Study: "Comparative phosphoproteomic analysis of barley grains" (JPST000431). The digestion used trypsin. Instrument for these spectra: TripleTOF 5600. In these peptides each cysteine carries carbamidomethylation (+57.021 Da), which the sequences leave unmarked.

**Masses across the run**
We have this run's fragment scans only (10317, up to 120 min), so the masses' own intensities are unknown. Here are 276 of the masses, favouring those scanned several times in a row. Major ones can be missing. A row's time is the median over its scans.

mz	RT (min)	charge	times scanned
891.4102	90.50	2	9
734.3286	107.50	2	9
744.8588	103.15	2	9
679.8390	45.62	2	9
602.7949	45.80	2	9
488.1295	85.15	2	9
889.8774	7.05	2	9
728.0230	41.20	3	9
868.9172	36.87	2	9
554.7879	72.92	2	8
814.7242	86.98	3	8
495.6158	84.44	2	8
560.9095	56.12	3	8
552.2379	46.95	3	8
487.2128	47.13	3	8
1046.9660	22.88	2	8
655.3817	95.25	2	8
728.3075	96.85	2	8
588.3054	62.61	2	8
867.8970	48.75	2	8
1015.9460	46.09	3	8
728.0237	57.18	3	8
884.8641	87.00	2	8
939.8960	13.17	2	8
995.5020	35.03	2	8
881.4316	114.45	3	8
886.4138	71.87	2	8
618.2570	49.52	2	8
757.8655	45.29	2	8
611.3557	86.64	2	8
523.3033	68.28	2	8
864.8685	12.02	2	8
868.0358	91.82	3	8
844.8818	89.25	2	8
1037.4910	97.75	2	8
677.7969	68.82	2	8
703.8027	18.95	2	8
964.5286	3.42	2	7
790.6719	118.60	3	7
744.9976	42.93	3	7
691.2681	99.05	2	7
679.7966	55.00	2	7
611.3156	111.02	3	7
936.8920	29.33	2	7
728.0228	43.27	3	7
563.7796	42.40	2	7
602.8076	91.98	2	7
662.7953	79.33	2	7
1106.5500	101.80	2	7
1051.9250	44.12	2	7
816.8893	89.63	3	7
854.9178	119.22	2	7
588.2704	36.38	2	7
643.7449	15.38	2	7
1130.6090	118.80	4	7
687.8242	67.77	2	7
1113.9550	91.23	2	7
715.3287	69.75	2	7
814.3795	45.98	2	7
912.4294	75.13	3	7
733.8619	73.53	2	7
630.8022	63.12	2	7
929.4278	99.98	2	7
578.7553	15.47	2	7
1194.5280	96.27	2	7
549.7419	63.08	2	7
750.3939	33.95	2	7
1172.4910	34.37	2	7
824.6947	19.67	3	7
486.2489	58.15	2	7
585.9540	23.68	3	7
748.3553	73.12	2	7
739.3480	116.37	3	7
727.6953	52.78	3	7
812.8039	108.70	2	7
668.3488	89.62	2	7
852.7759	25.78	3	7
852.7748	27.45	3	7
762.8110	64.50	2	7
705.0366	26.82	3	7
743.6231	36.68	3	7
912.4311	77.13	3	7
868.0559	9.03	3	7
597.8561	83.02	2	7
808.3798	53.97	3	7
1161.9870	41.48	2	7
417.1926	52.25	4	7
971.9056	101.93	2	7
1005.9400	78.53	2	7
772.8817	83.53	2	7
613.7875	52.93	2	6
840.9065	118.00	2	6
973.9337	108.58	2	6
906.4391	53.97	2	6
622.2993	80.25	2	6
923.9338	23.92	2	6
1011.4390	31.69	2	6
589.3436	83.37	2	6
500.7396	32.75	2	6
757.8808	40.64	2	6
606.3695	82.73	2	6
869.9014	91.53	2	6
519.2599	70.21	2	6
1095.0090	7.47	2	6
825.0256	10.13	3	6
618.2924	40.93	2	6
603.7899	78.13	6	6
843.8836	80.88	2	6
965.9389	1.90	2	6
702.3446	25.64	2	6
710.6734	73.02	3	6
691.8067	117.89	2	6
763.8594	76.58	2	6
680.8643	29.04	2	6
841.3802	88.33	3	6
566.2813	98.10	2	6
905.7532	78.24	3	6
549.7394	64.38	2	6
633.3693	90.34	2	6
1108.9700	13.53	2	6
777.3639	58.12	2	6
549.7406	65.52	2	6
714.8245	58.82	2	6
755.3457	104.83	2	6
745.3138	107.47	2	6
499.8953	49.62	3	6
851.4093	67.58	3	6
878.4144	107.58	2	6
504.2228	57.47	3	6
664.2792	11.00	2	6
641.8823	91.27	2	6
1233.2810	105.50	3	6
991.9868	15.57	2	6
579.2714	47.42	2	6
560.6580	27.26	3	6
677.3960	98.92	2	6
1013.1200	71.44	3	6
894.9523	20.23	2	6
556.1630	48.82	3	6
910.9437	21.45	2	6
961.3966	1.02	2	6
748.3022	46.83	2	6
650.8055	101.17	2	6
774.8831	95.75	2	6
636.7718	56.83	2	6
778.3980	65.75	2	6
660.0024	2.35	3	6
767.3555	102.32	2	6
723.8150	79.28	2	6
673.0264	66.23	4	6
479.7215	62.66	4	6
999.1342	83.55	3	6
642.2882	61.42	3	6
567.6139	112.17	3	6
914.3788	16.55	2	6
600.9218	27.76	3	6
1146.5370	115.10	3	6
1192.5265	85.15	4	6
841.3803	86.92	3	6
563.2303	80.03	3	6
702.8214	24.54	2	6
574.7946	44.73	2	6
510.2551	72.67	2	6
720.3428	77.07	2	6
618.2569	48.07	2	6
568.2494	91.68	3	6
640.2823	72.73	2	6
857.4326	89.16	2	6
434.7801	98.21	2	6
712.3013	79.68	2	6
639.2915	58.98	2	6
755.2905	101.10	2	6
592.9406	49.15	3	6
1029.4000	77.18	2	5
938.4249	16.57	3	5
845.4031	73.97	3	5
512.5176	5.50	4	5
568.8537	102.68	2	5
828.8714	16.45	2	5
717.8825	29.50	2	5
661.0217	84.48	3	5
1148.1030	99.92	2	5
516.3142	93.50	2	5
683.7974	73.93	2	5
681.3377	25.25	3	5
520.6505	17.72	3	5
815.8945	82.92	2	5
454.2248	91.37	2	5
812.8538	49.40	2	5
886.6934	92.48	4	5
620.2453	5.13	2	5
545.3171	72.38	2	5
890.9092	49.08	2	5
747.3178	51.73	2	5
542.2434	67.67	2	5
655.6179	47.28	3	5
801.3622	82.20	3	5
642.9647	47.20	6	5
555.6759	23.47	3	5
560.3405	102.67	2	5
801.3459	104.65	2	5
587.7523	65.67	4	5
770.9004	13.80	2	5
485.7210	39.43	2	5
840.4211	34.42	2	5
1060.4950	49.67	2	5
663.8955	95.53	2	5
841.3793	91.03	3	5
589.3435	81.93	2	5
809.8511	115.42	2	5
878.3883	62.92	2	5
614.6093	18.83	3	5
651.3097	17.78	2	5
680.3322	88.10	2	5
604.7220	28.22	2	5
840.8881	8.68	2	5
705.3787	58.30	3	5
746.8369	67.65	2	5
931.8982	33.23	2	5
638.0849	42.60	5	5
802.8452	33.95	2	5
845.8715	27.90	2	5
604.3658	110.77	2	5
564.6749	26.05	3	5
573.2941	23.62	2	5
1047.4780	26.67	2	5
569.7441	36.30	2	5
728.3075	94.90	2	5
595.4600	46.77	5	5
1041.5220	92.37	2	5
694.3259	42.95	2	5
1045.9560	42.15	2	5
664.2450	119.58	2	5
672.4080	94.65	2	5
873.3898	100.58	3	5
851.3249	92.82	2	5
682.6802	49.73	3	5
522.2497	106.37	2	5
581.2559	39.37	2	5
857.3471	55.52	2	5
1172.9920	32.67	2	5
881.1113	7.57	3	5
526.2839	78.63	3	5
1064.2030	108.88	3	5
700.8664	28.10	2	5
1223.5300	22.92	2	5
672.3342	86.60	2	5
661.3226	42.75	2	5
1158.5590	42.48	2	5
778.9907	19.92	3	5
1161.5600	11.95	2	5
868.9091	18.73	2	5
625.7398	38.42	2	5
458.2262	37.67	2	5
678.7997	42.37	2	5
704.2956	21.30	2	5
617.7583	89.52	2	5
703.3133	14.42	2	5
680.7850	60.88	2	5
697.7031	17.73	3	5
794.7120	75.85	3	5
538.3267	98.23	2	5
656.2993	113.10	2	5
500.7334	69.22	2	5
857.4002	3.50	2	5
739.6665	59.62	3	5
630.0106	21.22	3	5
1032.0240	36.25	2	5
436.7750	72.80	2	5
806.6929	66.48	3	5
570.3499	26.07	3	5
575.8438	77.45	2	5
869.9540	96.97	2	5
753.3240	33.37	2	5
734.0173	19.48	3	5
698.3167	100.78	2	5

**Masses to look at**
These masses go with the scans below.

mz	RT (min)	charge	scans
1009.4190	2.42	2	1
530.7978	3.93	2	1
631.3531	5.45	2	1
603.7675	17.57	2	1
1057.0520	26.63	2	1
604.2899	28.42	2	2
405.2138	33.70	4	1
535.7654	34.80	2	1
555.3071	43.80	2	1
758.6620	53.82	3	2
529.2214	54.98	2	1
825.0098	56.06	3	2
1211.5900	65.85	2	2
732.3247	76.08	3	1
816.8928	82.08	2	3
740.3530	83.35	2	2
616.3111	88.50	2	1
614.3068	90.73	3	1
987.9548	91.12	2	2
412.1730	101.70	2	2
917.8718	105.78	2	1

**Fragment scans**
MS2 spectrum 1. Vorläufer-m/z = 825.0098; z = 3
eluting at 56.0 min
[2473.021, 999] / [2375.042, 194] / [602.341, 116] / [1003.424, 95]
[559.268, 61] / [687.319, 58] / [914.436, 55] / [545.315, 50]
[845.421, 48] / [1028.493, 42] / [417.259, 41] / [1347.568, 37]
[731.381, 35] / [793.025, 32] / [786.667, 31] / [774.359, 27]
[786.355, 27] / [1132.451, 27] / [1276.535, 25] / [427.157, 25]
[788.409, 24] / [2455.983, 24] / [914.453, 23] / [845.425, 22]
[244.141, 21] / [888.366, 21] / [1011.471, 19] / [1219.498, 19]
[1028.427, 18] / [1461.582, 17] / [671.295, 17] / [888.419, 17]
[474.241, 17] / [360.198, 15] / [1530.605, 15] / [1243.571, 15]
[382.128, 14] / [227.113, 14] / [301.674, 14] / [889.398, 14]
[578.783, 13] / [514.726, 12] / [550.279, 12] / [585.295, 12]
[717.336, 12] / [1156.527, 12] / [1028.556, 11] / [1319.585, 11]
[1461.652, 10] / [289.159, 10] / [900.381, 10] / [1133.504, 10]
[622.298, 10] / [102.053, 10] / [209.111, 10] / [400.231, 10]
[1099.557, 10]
Peak labels: 417.259 = y4; 545.315 = y6 +GA; 602.341 = y7 +G; 301.674 = y7²⁺; 731.381 = y8 +E; 788.409 = y9 +G; 845.421 = y10 +G; 244.141 = b2 +SR; 559.268 = b4 +WE; 687.319 = b5 +Q; 774.359 = b6 +S; 1003.424 = b8 +ND; 1132.451 = b9 +E; 1219.498 = b10 +S; 1276.535 = b11 +G; 1347.568 = b12 +A; 1461.582 = b13 +N; 400.231 = y4-NH3; 914.436 = y11-H3PO4; 1028.493 = y12-H3PO4; 1156.527 = y14-H3PO4; 578.783 = y14-H3PO4²⁺; 1243.571 = y15-H3PO4; 622.298 = y15-H3PO4²⁺; 227.113 = b2-NH3; 1530.605 = b14-H3PO4; 2473.021 = prec
Interpretation: SRWEQSNDESGANS(ph)GGEGGAGGRK
How sure: 99%
Also possible: -

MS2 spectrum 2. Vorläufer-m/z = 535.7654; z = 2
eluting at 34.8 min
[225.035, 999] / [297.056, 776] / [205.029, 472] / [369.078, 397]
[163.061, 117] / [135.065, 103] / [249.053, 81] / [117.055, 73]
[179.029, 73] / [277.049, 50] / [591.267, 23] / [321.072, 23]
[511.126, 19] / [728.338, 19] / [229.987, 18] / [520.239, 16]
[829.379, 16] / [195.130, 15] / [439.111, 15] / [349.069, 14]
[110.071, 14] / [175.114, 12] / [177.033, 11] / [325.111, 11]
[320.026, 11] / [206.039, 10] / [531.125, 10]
Peak labels: 520.239 = y4; 591.267 = y5 +A; 728.338 = y6 +H; 829.379 = y7 +T; 110.071 = imm H
Interpretation: AAVTHATEDR
How sure: 85%
Also possible: something else (prob. 15%)

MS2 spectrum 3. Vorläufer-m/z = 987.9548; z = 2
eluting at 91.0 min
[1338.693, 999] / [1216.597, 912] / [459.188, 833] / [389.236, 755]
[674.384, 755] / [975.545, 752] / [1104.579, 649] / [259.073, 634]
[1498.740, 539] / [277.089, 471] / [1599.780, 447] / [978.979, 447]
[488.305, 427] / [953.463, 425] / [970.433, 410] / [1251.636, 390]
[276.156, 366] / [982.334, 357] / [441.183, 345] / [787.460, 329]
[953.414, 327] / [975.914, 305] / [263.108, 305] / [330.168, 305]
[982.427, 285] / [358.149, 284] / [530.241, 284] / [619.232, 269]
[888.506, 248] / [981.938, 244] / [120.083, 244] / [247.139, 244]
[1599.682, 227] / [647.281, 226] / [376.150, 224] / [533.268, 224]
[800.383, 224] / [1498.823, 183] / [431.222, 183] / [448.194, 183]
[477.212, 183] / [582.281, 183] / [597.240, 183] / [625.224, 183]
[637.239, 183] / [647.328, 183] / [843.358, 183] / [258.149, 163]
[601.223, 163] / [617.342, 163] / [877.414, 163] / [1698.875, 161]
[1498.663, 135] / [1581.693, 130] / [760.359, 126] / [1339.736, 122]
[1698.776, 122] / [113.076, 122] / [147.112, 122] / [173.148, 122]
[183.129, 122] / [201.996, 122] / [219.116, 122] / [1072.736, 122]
Peak labels: 147.112 = y1 +K; 276.156 = y2 +E; 389.236 = y3 +I; 488.305 = y4 +V; 617.342 = y5 +E; 674.384 = y6 +G; 787.460 = y7 +L; 888.506 = y8 +T; 975.545 = y9 +S; 1104.579 = y10 +E; 1251.636 = y11 +F; 1338.693 = y12 +S; 1599.780 = y14 +TC; 800.383 = y14²⁺; 277.089 = b2 +EM(ox); 376.150 = b3 +V; 637.239 = b5 +TC; 258.149 = y2-H2O; 259.073 = b2-H2O; 358.149 = b3-H2O; 459.188 = b4-H2O; 619.232 = b5-H2O; 120.083 = imm F
Interpretation: EM(ox)VTCSFESTLGEVIEK
How sure: 99%
Also possible: -

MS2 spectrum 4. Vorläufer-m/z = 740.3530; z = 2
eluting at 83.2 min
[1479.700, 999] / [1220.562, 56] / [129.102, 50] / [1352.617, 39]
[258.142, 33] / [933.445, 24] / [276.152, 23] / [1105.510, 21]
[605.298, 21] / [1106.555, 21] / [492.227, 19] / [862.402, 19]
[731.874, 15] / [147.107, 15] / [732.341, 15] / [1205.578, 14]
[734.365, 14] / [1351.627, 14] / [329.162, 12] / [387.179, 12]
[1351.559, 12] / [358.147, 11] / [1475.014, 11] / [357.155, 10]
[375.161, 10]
Peak labels: 276.152 = y2 +EK; 492.227 = y4 +SE; 605.298 = y5 +L; 734.365 = y6 +E; 862.402 = y7 +Q; 933.445 = y8 +A; 1105.510 = y10 +AT; 1220.562 = y11 +D; 1351.627 = y12 +M; 375.161 = b3 +KMD; 129.102 = y1-H2O; 258.142 = y2-H2O; 387.179 = y3-H2O; 357.155 = b3-H2O; 358.147 = b3-NH3
Interpretation: KMDATAQELSEEK
How sure: 90%
Also possible: -

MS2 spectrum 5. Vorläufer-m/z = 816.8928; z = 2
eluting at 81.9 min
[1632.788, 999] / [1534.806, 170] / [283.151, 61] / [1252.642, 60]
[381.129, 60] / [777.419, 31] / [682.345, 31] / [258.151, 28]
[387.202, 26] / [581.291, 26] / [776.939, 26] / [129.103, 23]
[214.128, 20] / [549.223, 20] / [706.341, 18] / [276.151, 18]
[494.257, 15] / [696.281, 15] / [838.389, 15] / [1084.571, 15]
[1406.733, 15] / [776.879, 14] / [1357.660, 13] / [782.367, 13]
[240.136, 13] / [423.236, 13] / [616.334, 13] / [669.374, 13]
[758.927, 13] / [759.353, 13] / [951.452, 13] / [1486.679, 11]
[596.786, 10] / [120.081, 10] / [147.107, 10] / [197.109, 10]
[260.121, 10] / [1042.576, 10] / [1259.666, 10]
Peak labels: 276.151 = y2 +EK; 494.257 = y4 +AF; 581.291 = y5 +S; 682.345 = y6 +T; 1084.571 = y10; 1252.642 = y12 +PA; 214.128 = b2 +GR; 381.129 = b3 +S(ph); 549.223 = b5 +PA; 696.281 = b6 +F; 951.452 = b9 +AAL; 1486.679 = b14; 129.103 = y1-H2O; 777.419 = y7-H2O; 283.151 = b3-H3PO4; 596.786 = b12-H2O²⁺; 1259.666 = b13-H3PO4; 387.202 = int(PAFA); 120.081 = imm F
Interpretation: GRS(ph)PAFAALTSAFEK
How sure: 99%
Also possible: -

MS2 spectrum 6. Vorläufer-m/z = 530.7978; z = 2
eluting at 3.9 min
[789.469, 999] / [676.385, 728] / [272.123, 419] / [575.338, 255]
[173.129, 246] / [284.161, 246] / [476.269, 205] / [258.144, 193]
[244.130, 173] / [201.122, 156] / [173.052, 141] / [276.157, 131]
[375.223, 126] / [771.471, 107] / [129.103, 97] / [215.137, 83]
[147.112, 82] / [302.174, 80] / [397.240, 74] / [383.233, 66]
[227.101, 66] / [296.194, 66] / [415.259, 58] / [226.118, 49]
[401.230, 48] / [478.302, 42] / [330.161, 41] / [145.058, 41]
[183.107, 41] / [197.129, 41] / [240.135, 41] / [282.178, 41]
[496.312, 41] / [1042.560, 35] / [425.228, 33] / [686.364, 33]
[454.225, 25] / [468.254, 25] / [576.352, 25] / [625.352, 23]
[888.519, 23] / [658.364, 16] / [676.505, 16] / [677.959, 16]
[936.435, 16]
Peak labels: 147.112 = y1 +K; 276.157 = y2 +E; 375.223 = y3 +V; 476.269 = y4 +T; 575.338 = y5 +V; 676.385 = y6 +T; 789.469 = y7 +L; 272.123 = b3 +DGV; 686.364 = b7; 129.103 = y1-H2O; 258.144 = y2-H2O; 244.130 = a3; 173.129 = int(TV-CO); 197.129 = int(LT-H2O); 201.122 = int(TV); 215.137 = int(LT)
Interpretation: DGVLTVTVEK
How sure: 99%
Also possible: -

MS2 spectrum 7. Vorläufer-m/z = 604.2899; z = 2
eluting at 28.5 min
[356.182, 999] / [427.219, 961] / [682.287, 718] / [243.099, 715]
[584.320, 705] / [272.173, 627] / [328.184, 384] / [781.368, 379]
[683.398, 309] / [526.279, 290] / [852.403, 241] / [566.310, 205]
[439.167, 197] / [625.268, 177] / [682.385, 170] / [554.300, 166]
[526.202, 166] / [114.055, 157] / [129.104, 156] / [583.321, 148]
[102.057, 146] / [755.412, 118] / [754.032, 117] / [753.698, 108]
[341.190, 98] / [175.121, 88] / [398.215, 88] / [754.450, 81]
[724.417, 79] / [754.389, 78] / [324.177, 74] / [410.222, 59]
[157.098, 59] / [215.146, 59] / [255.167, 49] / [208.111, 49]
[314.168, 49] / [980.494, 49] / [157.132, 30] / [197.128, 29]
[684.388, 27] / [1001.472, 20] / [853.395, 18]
Peak labels: 175.121 = y1 +R; 272.173 = y2 +P; 439.167 = y3 +S(ph); 526.202 = y4 +S; 625.268 = y5 +V; 682.287 = y6 +G; 781.368 = y7 +V; 852.403 = y8 +A; 114.055 = b1 +(ac)-A; 243.099 = b2 +E; 356.182 = b3 +I; 427.219 = b4 +A; 526.279 = b5 +V; 682.385 = b7 +GV; 341.190 = y3-H3PO4; 584.320 = y6-H3PO4; 328.184 = a3; 129.104 = int(VG-CO); 157.098 = int(VG); 102.057 = imm E
Interpretation: (ac)-AEIAVGVSS(ph)PR
How sure: 99%
Also possible: -

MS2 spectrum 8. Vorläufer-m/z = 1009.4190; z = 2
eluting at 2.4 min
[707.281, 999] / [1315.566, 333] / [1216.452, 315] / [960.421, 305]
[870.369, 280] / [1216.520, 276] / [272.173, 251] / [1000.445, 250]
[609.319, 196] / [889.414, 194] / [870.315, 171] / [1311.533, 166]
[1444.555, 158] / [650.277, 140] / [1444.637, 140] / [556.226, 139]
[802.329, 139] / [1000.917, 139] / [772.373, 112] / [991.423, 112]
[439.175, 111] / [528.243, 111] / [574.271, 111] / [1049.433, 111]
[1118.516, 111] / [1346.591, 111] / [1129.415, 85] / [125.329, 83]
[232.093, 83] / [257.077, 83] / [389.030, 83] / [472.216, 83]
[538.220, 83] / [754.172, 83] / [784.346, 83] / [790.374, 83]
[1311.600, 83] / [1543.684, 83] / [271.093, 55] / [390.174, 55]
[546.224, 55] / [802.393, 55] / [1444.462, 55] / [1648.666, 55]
Peak labels: 272.173 = y2 +PR; 439.175 = y3 +S(ph); 650.277 = y5 +PN; 707.281 = y6 +G; 870.369 = y7 +Y; 1216.520 = y10 +SCV; 1315.566 = y11 +V; 1444.637 = y12 +E; 1543.684 = y13 +V; 889.414 = b10; 1049.433 = b11 +C; 609.319 = y6-H3PO4; 772.373 = y7-H3PO4; 556.226 = y9-H2O²⁺; 1118.516 = y10-H3PO4; 784.346 = b9-H2O; 960.421 = prec-H3PO4²⁺; 1000.445 = prec-H2O²⁺; 1000.917 = prec-NH3²⁺; 232.093 = int(SGS)
Interpretation: GESGSGVEVSCVYGPNS(ph)PR
How sure: 99%
Also possible: -

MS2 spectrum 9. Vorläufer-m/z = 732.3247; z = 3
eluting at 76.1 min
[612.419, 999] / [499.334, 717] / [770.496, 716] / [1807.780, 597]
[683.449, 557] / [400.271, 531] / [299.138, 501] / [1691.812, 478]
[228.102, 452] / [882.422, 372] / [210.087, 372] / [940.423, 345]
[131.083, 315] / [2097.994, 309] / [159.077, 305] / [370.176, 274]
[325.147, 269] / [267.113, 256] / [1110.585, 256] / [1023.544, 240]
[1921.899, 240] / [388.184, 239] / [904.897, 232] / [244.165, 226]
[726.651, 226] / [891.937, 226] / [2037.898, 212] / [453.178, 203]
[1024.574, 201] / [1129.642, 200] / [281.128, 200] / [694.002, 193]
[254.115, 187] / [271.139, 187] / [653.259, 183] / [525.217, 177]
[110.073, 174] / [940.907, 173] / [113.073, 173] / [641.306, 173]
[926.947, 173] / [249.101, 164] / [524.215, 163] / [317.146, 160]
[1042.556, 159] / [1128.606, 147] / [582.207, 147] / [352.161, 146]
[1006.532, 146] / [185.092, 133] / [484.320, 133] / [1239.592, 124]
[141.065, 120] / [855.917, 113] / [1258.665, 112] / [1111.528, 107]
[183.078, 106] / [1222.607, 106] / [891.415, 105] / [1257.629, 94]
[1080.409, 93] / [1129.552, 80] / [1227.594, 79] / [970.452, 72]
Peak labels: 244.165 = y2 +PK; 400.271 = y3 +R; 499.334 = y4 +V; 612.419 = y5 +L; 683.449 = y6 +A; 770.496 = y7 +S; 1807.780 = y16; 159.077 = b2 +GT; 317.146 = b4 +SA; 388.184 = b5 +A; 1128.606 = y11-H3PO4; 1257.629 = y12-H3PO4; 141.065 = b2-H2O; 228.102 = b3-H2O; 299.138 = b4-H2O; 370.176 = b5-H2O; 131.083 = a2; 726.651 = prec-NH3³⁺; 110.073 = imm H
Interpretation: GTSAAGEEHESS(ph)SDSALVRPK
How sure: 35%
Also possible: GTSAAGEEHESSS(ph)DSALVRPK (prob. 35%); GTSAAGEEHES(ph)SSDSALVRPK (prob. 25%)

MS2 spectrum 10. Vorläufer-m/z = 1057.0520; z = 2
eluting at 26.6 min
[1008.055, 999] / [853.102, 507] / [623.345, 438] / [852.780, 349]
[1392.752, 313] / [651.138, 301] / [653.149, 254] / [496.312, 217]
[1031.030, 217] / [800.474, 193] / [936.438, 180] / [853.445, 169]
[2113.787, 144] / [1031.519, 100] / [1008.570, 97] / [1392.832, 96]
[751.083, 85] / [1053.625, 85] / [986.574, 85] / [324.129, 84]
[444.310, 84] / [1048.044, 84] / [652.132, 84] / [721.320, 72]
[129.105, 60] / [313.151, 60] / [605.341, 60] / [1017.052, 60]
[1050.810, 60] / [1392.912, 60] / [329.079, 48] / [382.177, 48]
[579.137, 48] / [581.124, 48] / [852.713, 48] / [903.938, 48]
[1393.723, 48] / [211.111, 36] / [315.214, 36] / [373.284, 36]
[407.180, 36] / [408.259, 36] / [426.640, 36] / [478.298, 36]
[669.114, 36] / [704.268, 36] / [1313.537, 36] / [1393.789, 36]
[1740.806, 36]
Peak labels: 373.284 = y3 +LIK; 444.310 = y4 +A; 800.474 = y8; 986.574 = y10 +SV; 1392.752 = y14; 936.438 = y18²⁺; 721.320 = b6; 1740.806 = b17; 408.259 = b4-H2O; 623.345 = b6-H3PO4; 1008.055 = prec-H3PO4²⁺; 1048.044 = prec-H2O²⁺
Interpretation: KLPSQS(ph)PPPDSVPASTALIK
How sure: 70%
Also possible: KLPS(ph)QSPPPDSVPASTALIK (prob. 20%)

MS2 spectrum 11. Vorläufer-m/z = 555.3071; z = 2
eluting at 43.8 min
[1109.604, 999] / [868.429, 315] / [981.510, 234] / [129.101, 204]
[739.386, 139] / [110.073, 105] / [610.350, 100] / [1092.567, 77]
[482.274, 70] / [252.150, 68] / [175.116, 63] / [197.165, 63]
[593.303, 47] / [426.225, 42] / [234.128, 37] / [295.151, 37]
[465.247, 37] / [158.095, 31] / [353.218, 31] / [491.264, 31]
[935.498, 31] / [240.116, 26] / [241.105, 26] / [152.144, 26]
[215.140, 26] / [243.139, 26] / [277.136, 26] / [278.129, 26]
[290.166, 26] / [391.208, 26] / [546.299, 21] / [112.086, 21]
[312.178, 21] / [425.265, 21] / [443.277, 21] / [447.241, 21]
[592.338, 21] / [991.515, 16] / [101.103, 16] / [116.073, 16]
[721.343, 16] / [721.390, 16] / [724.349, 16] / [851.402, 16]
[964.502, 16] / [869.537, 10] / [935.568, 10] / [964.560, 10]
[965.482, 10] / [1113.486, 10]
Peak labels: 175.116 = y1 +R; 312.178 = y2 +H; 425.265 = y3 +L; 482.274 = y4 +G; 610.350 = y5 +Q; 739.386 = y6 +E; 868.429 = y7 +E; 981.510 = y8 +L; 491.264 = y8²⁺; 935.498 = b8; 158.095 = y1-NH3; 295.151 = y2-NH3; 851.402 = y7-NH3; 964.502 = y8-NH3; 353.218 = b3-H2O; 391.208 = b7-NH3²⁺; 546.299 = prec-H2O²⁺; 1109.604 = prec; 110.073 = imm H; 112.086 = imm R-NH3
Interpretation: KLEEQGLHR
How sure: 99%
Also possible: -

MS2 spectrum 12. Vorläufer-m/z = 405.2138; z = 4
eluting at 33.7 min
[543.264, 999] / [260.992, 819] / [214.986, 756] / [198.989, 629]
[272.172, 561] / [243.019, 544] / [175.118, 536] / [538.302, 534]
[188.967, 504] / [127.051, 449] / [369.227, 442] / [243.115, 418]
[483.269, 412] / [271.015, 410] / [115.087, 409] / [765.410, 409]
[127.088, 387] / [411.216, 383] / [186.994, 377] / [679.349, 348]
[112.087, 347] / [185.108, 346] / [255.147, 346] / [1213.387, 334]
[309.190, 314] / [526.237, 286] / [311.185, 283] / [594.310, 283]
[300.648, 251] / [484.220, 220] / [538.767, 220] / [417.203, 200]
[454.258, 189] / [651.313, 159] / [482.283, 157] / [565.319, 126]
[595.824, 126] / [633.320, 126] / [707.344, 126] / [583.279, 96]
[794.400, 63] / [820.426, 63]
Peak labels: 175.118 = y1 +R; 272.172 = y2 +P; 369.227 = y3 +P; 483.269 = y5 +GG; 765.410 = y8 +PGQ; 538.302 = y11²⁺ +GPR; 543.264 = b4; 300.648 = b5²⁺ +G; 417.203 = b12³⁺; 255.147 = y2-NH3; 594.310 = y6-NH3; 651.313 = y7-NH3; 411.216 = b3-NH3; 526.237 = b4-NH3; 311.185 = int(GPR); 112.087 = imm R-NH3
Interpretation: RRDDGPRPGQGGPPR
How sure: 99%
Also possible: -

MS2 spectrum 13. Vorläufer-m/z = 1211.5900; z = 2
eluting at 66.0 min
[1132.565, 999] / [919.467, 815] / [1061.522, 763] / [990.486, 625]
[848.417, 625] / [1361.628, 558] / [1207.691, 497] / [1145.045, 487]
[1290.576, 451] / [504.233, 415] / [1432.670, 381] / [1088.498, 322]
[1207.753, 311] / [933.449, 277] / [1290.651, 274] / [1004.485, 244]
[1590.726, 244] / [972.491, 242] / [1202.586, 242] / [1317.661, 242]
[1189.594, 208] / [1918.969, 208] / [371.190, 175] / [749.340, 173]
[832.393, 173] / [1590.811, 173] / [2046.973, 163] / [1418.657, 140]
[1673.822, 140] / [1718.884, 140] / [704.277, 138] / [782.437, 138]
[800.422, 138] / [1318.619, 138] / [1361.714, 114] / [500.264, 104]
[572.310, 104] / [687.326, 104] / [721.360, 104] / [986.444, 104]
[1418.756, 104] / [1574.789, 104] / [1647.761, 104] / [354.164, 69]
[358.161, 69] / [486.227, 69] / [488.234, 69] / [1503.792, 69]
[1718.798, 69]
Peak labels: 504.233 = y4; 832.393 = y8; 933.449 = y9 +T; 1004.485 = y10 +A; 1361.628 = y15; 1432.670 = y16 +A; 1574.789 = y18 +AA; 1673.822 = y19 +V; 749.340 = b7; 848.417 = b8 +V; 919.467 = b9 +A; 990.486 = b10 +A; 1061.522 = b11 +A; 1132.565 = b12 +A; 1189.594 = b13 +G; 1317.661 = b15 +GA; 1918.969 = b22; 2046.973 = b23 +Q; 358.161 = y3-H2O; 486.227 = y4-H2O; 687.326 = y6-NH3; 1088.498 = y11-NH3; 972.491 = b10-H2O; 1202.586 = prec-H2O²⁺; 371.190 = int(LQE)
Interpretation: GKFTAEDVAAAAGGATATGASLQEID
How sure: 99%
Also possible: -

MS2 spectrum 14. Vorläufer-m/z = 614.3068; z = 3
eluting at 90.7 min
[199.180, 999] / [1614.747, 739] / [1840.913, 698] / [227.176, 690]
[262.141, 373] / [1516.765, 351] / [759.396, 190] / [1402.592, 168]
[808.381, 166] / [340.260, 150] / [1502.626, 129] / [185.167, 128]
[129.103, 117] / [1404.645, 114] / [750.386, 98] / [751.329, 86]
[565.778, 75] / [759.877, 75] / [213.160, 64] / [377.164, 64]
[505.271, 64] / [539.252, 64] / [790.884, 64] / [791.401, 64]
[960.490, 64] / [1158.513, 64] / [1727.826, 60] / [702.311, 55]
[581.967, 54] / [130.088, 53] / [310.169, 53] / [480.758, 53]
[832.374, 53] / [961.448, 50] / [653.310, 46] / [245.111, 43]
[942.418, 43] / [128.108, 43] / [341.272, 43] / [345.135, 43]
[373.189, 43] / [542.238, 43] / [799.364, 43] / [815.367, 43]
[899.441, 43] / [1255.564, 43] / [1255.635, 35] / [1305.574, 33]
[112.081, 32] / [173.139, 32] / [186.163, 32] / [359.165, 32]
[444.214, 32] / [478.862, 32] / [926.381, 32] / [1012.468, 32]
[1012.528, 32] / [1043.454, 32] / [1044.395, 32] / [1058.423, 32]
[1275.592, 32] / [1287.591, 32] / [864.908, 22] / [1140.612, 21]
Peak labels: 262.141 = y2 +DK; 377.164 = y3 +D; 505.271 = y4 +K; 1402.592 = y11; 751.329 = y12²⁺ +V; 1614.747 = y13 +I; 1727.826 = y14 +I; 227.176 = b2 +LI; 340.260 = b3 +I; 129.103 = y1-H2O; 130.088 = y1-NH3; 245.111 = y2-NH3; 960.490 = y8-H3PO4; 1516.765 = y13-H3PO4; 799.364 = y13-NH3²⁺; 199.180 = a2; 1840.913 = prec; 185.167 = int(IV-CO); 213.160 = int(IV)
Interpretation: LIIVTQDTRS(ph)EKDDK
How sure: 75%
Also possible: LIIVTQDT(ph)RSEKDDK (prob. 15%); LIIVT(ph)QDTRSEKDDK (prob. 10%)

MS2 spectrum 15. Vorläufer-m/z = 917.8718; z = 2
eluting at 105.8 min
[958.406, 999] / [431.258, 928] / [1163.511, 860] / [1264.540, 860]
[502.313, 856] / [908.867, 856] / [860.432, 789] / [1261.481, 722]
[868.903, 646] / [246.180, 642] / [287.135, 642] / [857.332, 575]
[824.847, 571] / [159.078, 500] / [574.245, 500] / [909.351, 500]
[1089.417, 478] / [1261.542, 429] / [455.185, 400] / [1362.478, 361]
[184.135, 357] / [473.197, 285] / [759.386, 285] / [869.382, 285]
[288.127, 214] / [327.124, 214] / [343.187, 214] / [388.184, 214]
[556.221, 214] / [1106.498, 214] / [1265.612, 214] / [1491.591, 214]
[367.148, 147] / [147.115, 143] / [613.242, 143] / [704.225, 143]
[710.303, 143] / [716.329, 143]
Peak labels: 147.115 = y1 +K; 246.180 = y2 +V; 431.258 = y4 +GQ; 958.406 = y9; 1261.481 = y12 +GDM; 824.847 = y16²⁺; 473.197 = b5; 574.245 = b6 +T; 759.386 = y8-H3PO4; 860.432 = y9-H3PO4; 1106.498 = y11-H3PO4; 1163.511 = y12-H3PO4; 327.124 = b4-H2O; 455.185 = b5-H2O; 1491.591 = b16-H3PO4; 159.078 = a2; 908.867 = prec-H2O²⁺; 909.351 = prec-NH3²⁺; 287.135 = int(TGQ); 388.184 = int(TGQT)
Interpretation: DATGQTGDMTGS(ph)MAGQVK
How sure: 98%
Also possible: -

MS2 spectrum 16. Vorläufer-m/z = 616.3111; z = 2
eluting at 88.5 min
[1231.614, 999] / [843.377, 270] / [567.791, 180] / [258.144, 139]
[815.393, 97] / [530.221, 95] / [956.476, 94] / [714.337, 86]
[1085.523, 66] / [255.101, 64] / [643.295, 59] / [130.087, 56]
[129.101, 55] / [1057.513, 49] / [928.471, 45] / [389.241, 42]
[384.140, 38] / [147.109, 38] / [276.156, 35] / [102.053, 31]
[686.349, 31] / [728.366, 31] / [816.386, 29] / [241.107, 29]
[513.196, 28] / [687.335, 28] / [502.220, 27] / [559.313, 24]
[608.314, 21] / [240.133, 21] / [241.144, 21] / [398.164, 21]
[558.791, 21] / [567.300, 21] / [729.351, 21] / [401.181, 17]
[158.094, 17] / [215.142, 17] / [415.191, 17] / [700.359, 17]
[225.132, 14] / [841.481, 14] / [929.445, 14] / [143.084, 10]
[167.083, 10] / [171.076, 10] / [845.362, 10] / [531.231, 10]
Peak labels: 276.156 = y2 +EK; 389.241 = y3 +I; 558.791 = y9²⁺; 401.181 = b3 +DRE; 530.221 = b4 +E; 643.295 = b5 +I; 714.337 = b6 +A; 843.377 = b7 +E; 956.476 = b8 +I; 1085.523 = b9 +E; 130.087 = y1-NH3; 258.144 = y2-H2O; 513.196 = b4-NH3; 686.349 = a6; 815.393 = a7; 928.471 = a8; 1057.513 = a9; 1231.614 = prec; 415.191 = int(REE)
Interpretation: DREEIAEIEK
How sure: 99%
Also possible: -

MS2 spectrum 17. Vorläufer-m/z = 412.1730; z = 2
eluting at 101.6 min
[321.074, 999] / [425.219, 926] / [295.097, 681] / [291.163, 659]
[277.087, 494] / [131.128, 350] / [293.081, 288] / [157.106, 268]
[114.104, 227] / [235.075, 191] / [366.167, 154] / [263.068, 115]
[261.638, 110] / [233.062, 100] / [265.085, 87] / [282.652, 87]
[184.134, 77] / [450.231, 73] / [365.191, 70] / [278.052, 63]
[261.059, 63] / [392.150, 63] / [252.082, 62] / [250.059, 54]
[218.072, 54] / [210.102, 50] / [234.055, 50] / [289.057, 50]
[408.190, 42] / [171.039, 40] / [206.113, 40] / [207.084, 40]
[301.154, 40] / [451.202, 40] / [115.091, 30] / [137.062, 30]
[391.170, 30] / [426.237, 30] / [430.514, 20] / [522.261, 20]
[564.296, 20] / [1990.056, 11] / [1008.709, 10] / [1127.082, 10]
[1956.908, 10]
Peak labels: none
Interpretation: unidentified

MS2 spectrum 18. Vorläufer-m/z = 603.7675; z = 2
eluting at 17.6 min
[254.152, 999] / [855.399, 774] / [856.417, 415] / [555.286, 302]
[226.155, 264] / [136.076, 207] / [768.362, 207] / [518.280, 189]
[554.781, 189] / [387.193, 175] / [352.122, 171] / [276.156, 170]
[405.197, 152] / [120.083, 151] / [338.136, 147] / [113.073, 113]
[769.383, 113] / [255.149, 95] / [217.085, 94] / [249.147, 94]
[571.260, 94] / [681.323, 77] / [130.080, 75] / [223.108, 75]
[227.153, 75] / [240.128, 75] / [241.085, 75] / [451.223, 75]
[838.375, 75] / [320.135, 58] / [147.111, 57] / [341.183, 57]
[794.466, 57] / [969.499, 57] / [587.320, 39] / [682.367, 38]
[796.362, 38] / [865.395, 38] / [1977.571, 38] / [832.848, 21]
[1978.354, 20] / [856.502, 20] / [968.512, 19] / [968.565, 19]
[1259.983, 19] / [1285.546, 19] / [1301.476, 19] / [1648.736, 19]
Peak labels: 147.111 = y1 +K; 276.156 = y2 +E; 405.197 = y3 +E; 518.280 = y4 +I; 341.183 = y5²⁺ +Y; 855.399 = y7 +SS; 968.512 = y8 +I; 352.122 = b3 +S(ph)AI; 387.193 = y3-H2O; 838.375 = y7-NH3; 254.152 = b3-H3PO4; 554.781 = prec-H3PO4²⁺; 338.136 = int(SSY); 136.076 = imm Y
Interpretation: S(ph)AISSYIEEK
How sure: 99%
Also possible: -

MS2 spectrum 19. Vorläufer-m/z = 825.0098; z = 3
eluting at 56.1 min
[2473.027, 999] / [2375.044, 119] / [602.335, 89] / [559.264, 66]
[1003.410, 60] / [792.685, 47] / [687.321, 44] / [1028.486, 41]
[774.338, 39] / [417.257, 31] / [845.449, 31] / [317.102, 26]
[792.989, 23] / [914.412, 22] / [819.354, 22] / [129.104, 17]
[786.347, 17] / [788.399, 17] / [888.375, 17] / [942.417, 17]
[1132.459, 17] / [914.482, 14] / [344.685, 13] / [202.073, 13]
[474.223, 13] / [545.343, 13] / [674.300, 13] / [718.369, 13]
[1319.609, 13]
The same precursor as scan 1 and at about the same time. Shared peaks include that scan's b4, b5, b8, b9, y4, y7 and y9.
Peak labels: 417.257 = y4; 602.335 = y7 +GGA; 788.399 = y9 +GE; 559.264 = b4; 687.321 = b5 +Q; 774.338 = b6 +S; 1003.410 = b8 +ND; 1132.459 = b9 +E; 129.104 = y1-H2O; 1028.486 = y12-H3PO4
Interpretation: SRWEQSNDESGANS(ph)GGEGGAGGRK
How sure: 75%
Also possible: SRWEQSNDES(ph)GANSGGEGGAGGRK (prob. 15%)

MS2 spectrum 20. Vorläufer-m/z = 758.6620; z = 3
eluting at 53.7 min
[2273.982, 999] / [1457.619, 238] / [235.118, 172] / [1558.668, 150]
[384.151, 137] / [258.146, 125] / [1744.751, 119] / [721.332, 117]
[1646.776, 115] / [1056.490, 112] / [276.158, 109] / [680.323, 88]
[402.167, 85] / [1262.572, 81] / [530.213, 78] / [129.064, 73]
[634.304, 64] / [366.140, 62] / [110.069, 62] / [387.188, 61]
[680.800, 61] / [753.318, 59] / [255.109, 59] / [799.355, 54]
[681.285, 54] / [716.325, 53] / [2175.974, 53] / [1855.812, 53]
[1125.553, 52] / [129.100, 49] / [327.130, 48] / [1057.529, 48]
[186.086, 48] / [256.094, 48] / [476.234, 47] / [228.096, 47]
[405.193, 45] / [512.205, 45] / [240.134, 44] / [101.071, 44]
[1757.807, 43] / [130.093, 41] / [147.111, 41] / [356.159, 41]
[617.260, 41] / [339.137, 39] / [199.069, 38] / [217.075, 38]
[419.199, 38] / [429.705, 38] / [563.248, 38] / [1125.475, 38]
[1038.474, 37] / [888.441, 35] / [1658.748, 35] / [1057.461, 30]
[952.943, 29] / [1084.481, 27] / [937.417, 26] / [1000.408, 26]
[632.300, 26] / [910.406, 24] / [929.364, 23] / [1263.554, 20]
Peak labels: 147.111 = y1 +K; 276.158 = y2 +E; 405.193 = y3 +E; 476.234 = y4 +A; 634.304 = y6 +SA; 721.332 = y7 +S; 429.705 = y8²⁺ +H; 1056.490 = y10 +PT; 1457.619 = y13 +PHS(ph); 1558.668 = y14 +T; 1744.751 = y16 +SV; 129.064 = b2 +AG; 186.086 = b3 +G; 402.167 = b5 +SE; 530.213 = b6 +Q; 617.260 = b7 +S; 716.325 = b8 +V; 129.100 = y1-H2O; 258.146 = y2-H2O; 387.188 = y3-H2O; 1038.474 = y10-H2O; 1262.572 = y12-H3PO4; 680.323 = y13-H3PO4²⁺; 1646.776 = y16-H3PO4; 1855.812 = y17-NH3; 255.109 = b4-H2O; 384.151 = b5-H2O; 512.205 = b6-H2O; 799.355 = b9-H2O; 101.071 = a2; 235.118 = int(PH); 110.069 = imm H
Interpretation: AGGSEQSVTPHS(ph)PTHSSAAEEK
How sure: 98%
Also possible: -

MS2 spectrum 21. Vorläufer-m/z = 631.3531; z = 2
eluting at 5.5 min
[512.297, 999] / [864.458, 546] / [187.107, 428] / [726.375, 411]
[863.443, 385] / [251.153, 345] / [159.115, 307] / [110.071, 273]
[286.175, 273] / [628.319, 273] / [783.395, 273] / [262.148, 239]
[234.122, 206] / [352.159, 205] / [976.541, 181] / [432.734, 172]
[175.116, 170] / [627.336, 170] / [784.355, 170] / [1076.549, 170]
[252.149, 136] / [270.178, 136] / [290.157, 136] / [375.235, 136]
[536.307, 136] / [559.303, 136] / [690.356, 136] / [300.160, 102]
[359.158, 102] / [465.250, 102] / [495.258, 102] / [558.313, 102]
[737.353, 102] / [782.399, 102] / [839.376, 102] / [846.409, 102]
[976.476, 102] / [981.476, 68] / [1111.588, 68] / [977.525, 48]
Peak labels: 175.116 = y1 +R; 262.148 = y2 +S; 375.235 = y3 +L; 512.297 = y4 +H; 726.375 = y6 +VD; 863.443 = y7 +H; 976.541 = y8 +L; 187.107 = b2 +SV; 286.175 = b3 +V; 495.258 = y4-NH3; 846.409 = y7-NH3; 159.115 = a2; 352.159 = int(HVD); 110.071 = imm H
Interpretation: SVVLHVDHLSR
How sure: 99%
Also possible: -

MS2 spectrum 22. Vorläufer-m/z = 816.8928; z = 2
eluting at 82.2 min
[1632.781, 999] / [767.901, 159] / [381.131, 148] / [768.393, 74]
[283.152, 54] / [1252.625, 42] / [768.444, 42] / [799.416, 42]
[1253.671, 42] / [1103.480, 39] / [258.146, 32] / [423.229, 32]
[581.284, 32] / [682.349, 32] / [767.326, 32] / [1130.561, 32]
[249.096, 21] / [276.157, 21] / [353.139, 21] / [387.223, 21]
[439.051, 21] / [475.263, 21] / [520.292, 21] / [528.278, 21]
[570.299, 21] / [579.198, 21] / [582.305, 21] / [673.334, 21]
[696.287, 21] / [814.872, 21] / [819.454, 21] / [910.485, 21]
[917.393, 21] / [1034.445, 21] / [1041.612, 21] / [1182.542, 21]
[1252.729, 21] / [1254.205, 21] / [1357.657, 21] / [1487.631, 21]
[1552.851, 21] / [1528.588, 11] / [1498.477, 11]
The same precursor as scan 5 and at about the same time. Shared peaks include scan 5's b3, b6, y2, y5 and y6.
Peak labels: 276.157 = y2 +EK; 423.229 = y3 +F; 581.284 = y5 +SA; 682.349 = y6 +T; 381.131 = b3 +GRS(ph); 696.287 = b6 +PAF; 767.326 = b7 +A; 1357.657 = b13; 258.146 = y2-H2O; 283.152 = b3-H3PO4; 353.139 = a3; 767.901 = prec-H3PO4²⁺; 1632.781 = prec
Interpretation: GRS(ph)PAFAALTSAFEK
How sure: 99%
Also possible: -

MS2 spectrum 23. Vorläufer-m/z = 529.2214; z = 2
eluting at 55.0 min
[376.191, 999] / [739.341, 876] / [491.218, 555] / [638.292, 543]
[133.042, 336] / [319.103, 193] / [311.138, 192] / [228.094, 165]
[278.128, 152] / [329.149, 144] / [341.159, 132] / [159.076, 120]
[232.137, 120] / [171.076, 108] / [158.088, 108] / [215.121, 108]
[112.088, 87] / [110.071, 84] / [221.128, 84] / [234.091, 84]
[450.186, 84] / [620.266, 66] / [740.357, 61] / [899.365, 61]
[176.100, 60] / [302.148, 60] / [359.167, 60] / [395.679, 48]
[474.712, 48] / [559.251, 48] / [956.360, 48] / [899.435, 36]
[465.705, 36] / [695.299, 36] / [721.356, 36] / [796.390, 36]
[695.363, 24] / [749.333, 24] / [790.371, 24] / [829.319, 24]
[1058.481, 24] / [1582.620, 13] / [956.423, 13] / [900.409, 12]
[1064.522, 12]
Peak labels: 232.137 = y2 +GR; 376.191 = y4 +GS; 491.218 = y5 +D; 638.292 = y6 +F; 739.341 = y7 +T; 899.365 = y8 +C; 450.186 = y8²⁺; 159.076 = b2 +TG; 319.103 = b3 +C; 302.148 = y3-NH3; 359.167 = y4-NH3; 311.138 = y6-NH3²⁺; 112.088 = imm R-NH3; 133.042 = imm C(cam)
Interpretation: TGCTFDGSGR
How sure: 99%
Also possible: -

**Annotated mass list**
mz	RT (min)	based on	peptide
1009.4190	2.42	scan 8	GESGSGVEVSCVYGPNS(ph)PR
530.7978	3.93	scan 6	DGVLTVTVEK
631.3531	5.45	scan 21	SVVLHVDHLSR
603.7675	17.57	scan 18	S(ph)AISSYIEEK
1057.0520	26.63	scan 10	KLPSQS(ph)PPPDSVPASTALIK (site uncertain)
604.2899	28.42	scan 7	(ac)-AEIAVGVSS(ph)PR
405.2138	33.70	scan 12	RRDDGPRPGQGGPPR
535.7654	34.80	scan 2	AAVTHATEDR
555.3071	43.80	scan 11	KLEEQGLHR
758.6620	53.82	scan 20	AGGSEQSVTPHS(ph)PTHSSAAEEK
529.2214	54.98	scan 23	TGCTFDGSGR
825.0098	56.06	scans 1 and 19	SRWEQSNDESGANS(ph)GGEGGAGGRK
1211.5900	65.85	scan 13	GKFTAEDVAAAAGGATATGASLQEID
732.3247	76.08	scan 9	GTSAAGEEHESS(ph)SDSALVRPK (site uncertain)
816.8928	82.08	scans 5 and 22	GRS(ph)PAFAALTSAFEK
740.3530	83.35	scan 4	KMDATAQELSEEK
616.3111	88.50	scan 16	DREEIAEIEK
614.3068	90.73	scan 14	LIIVTQDTRS(ph)EKDDK (site uncertain)
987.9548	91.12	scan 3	EM(ox)VTCSFESTLGEVIEK
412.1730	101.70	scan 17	unassigned
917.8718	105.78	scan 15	DATGQTGDMTGS(ph)MAGQVK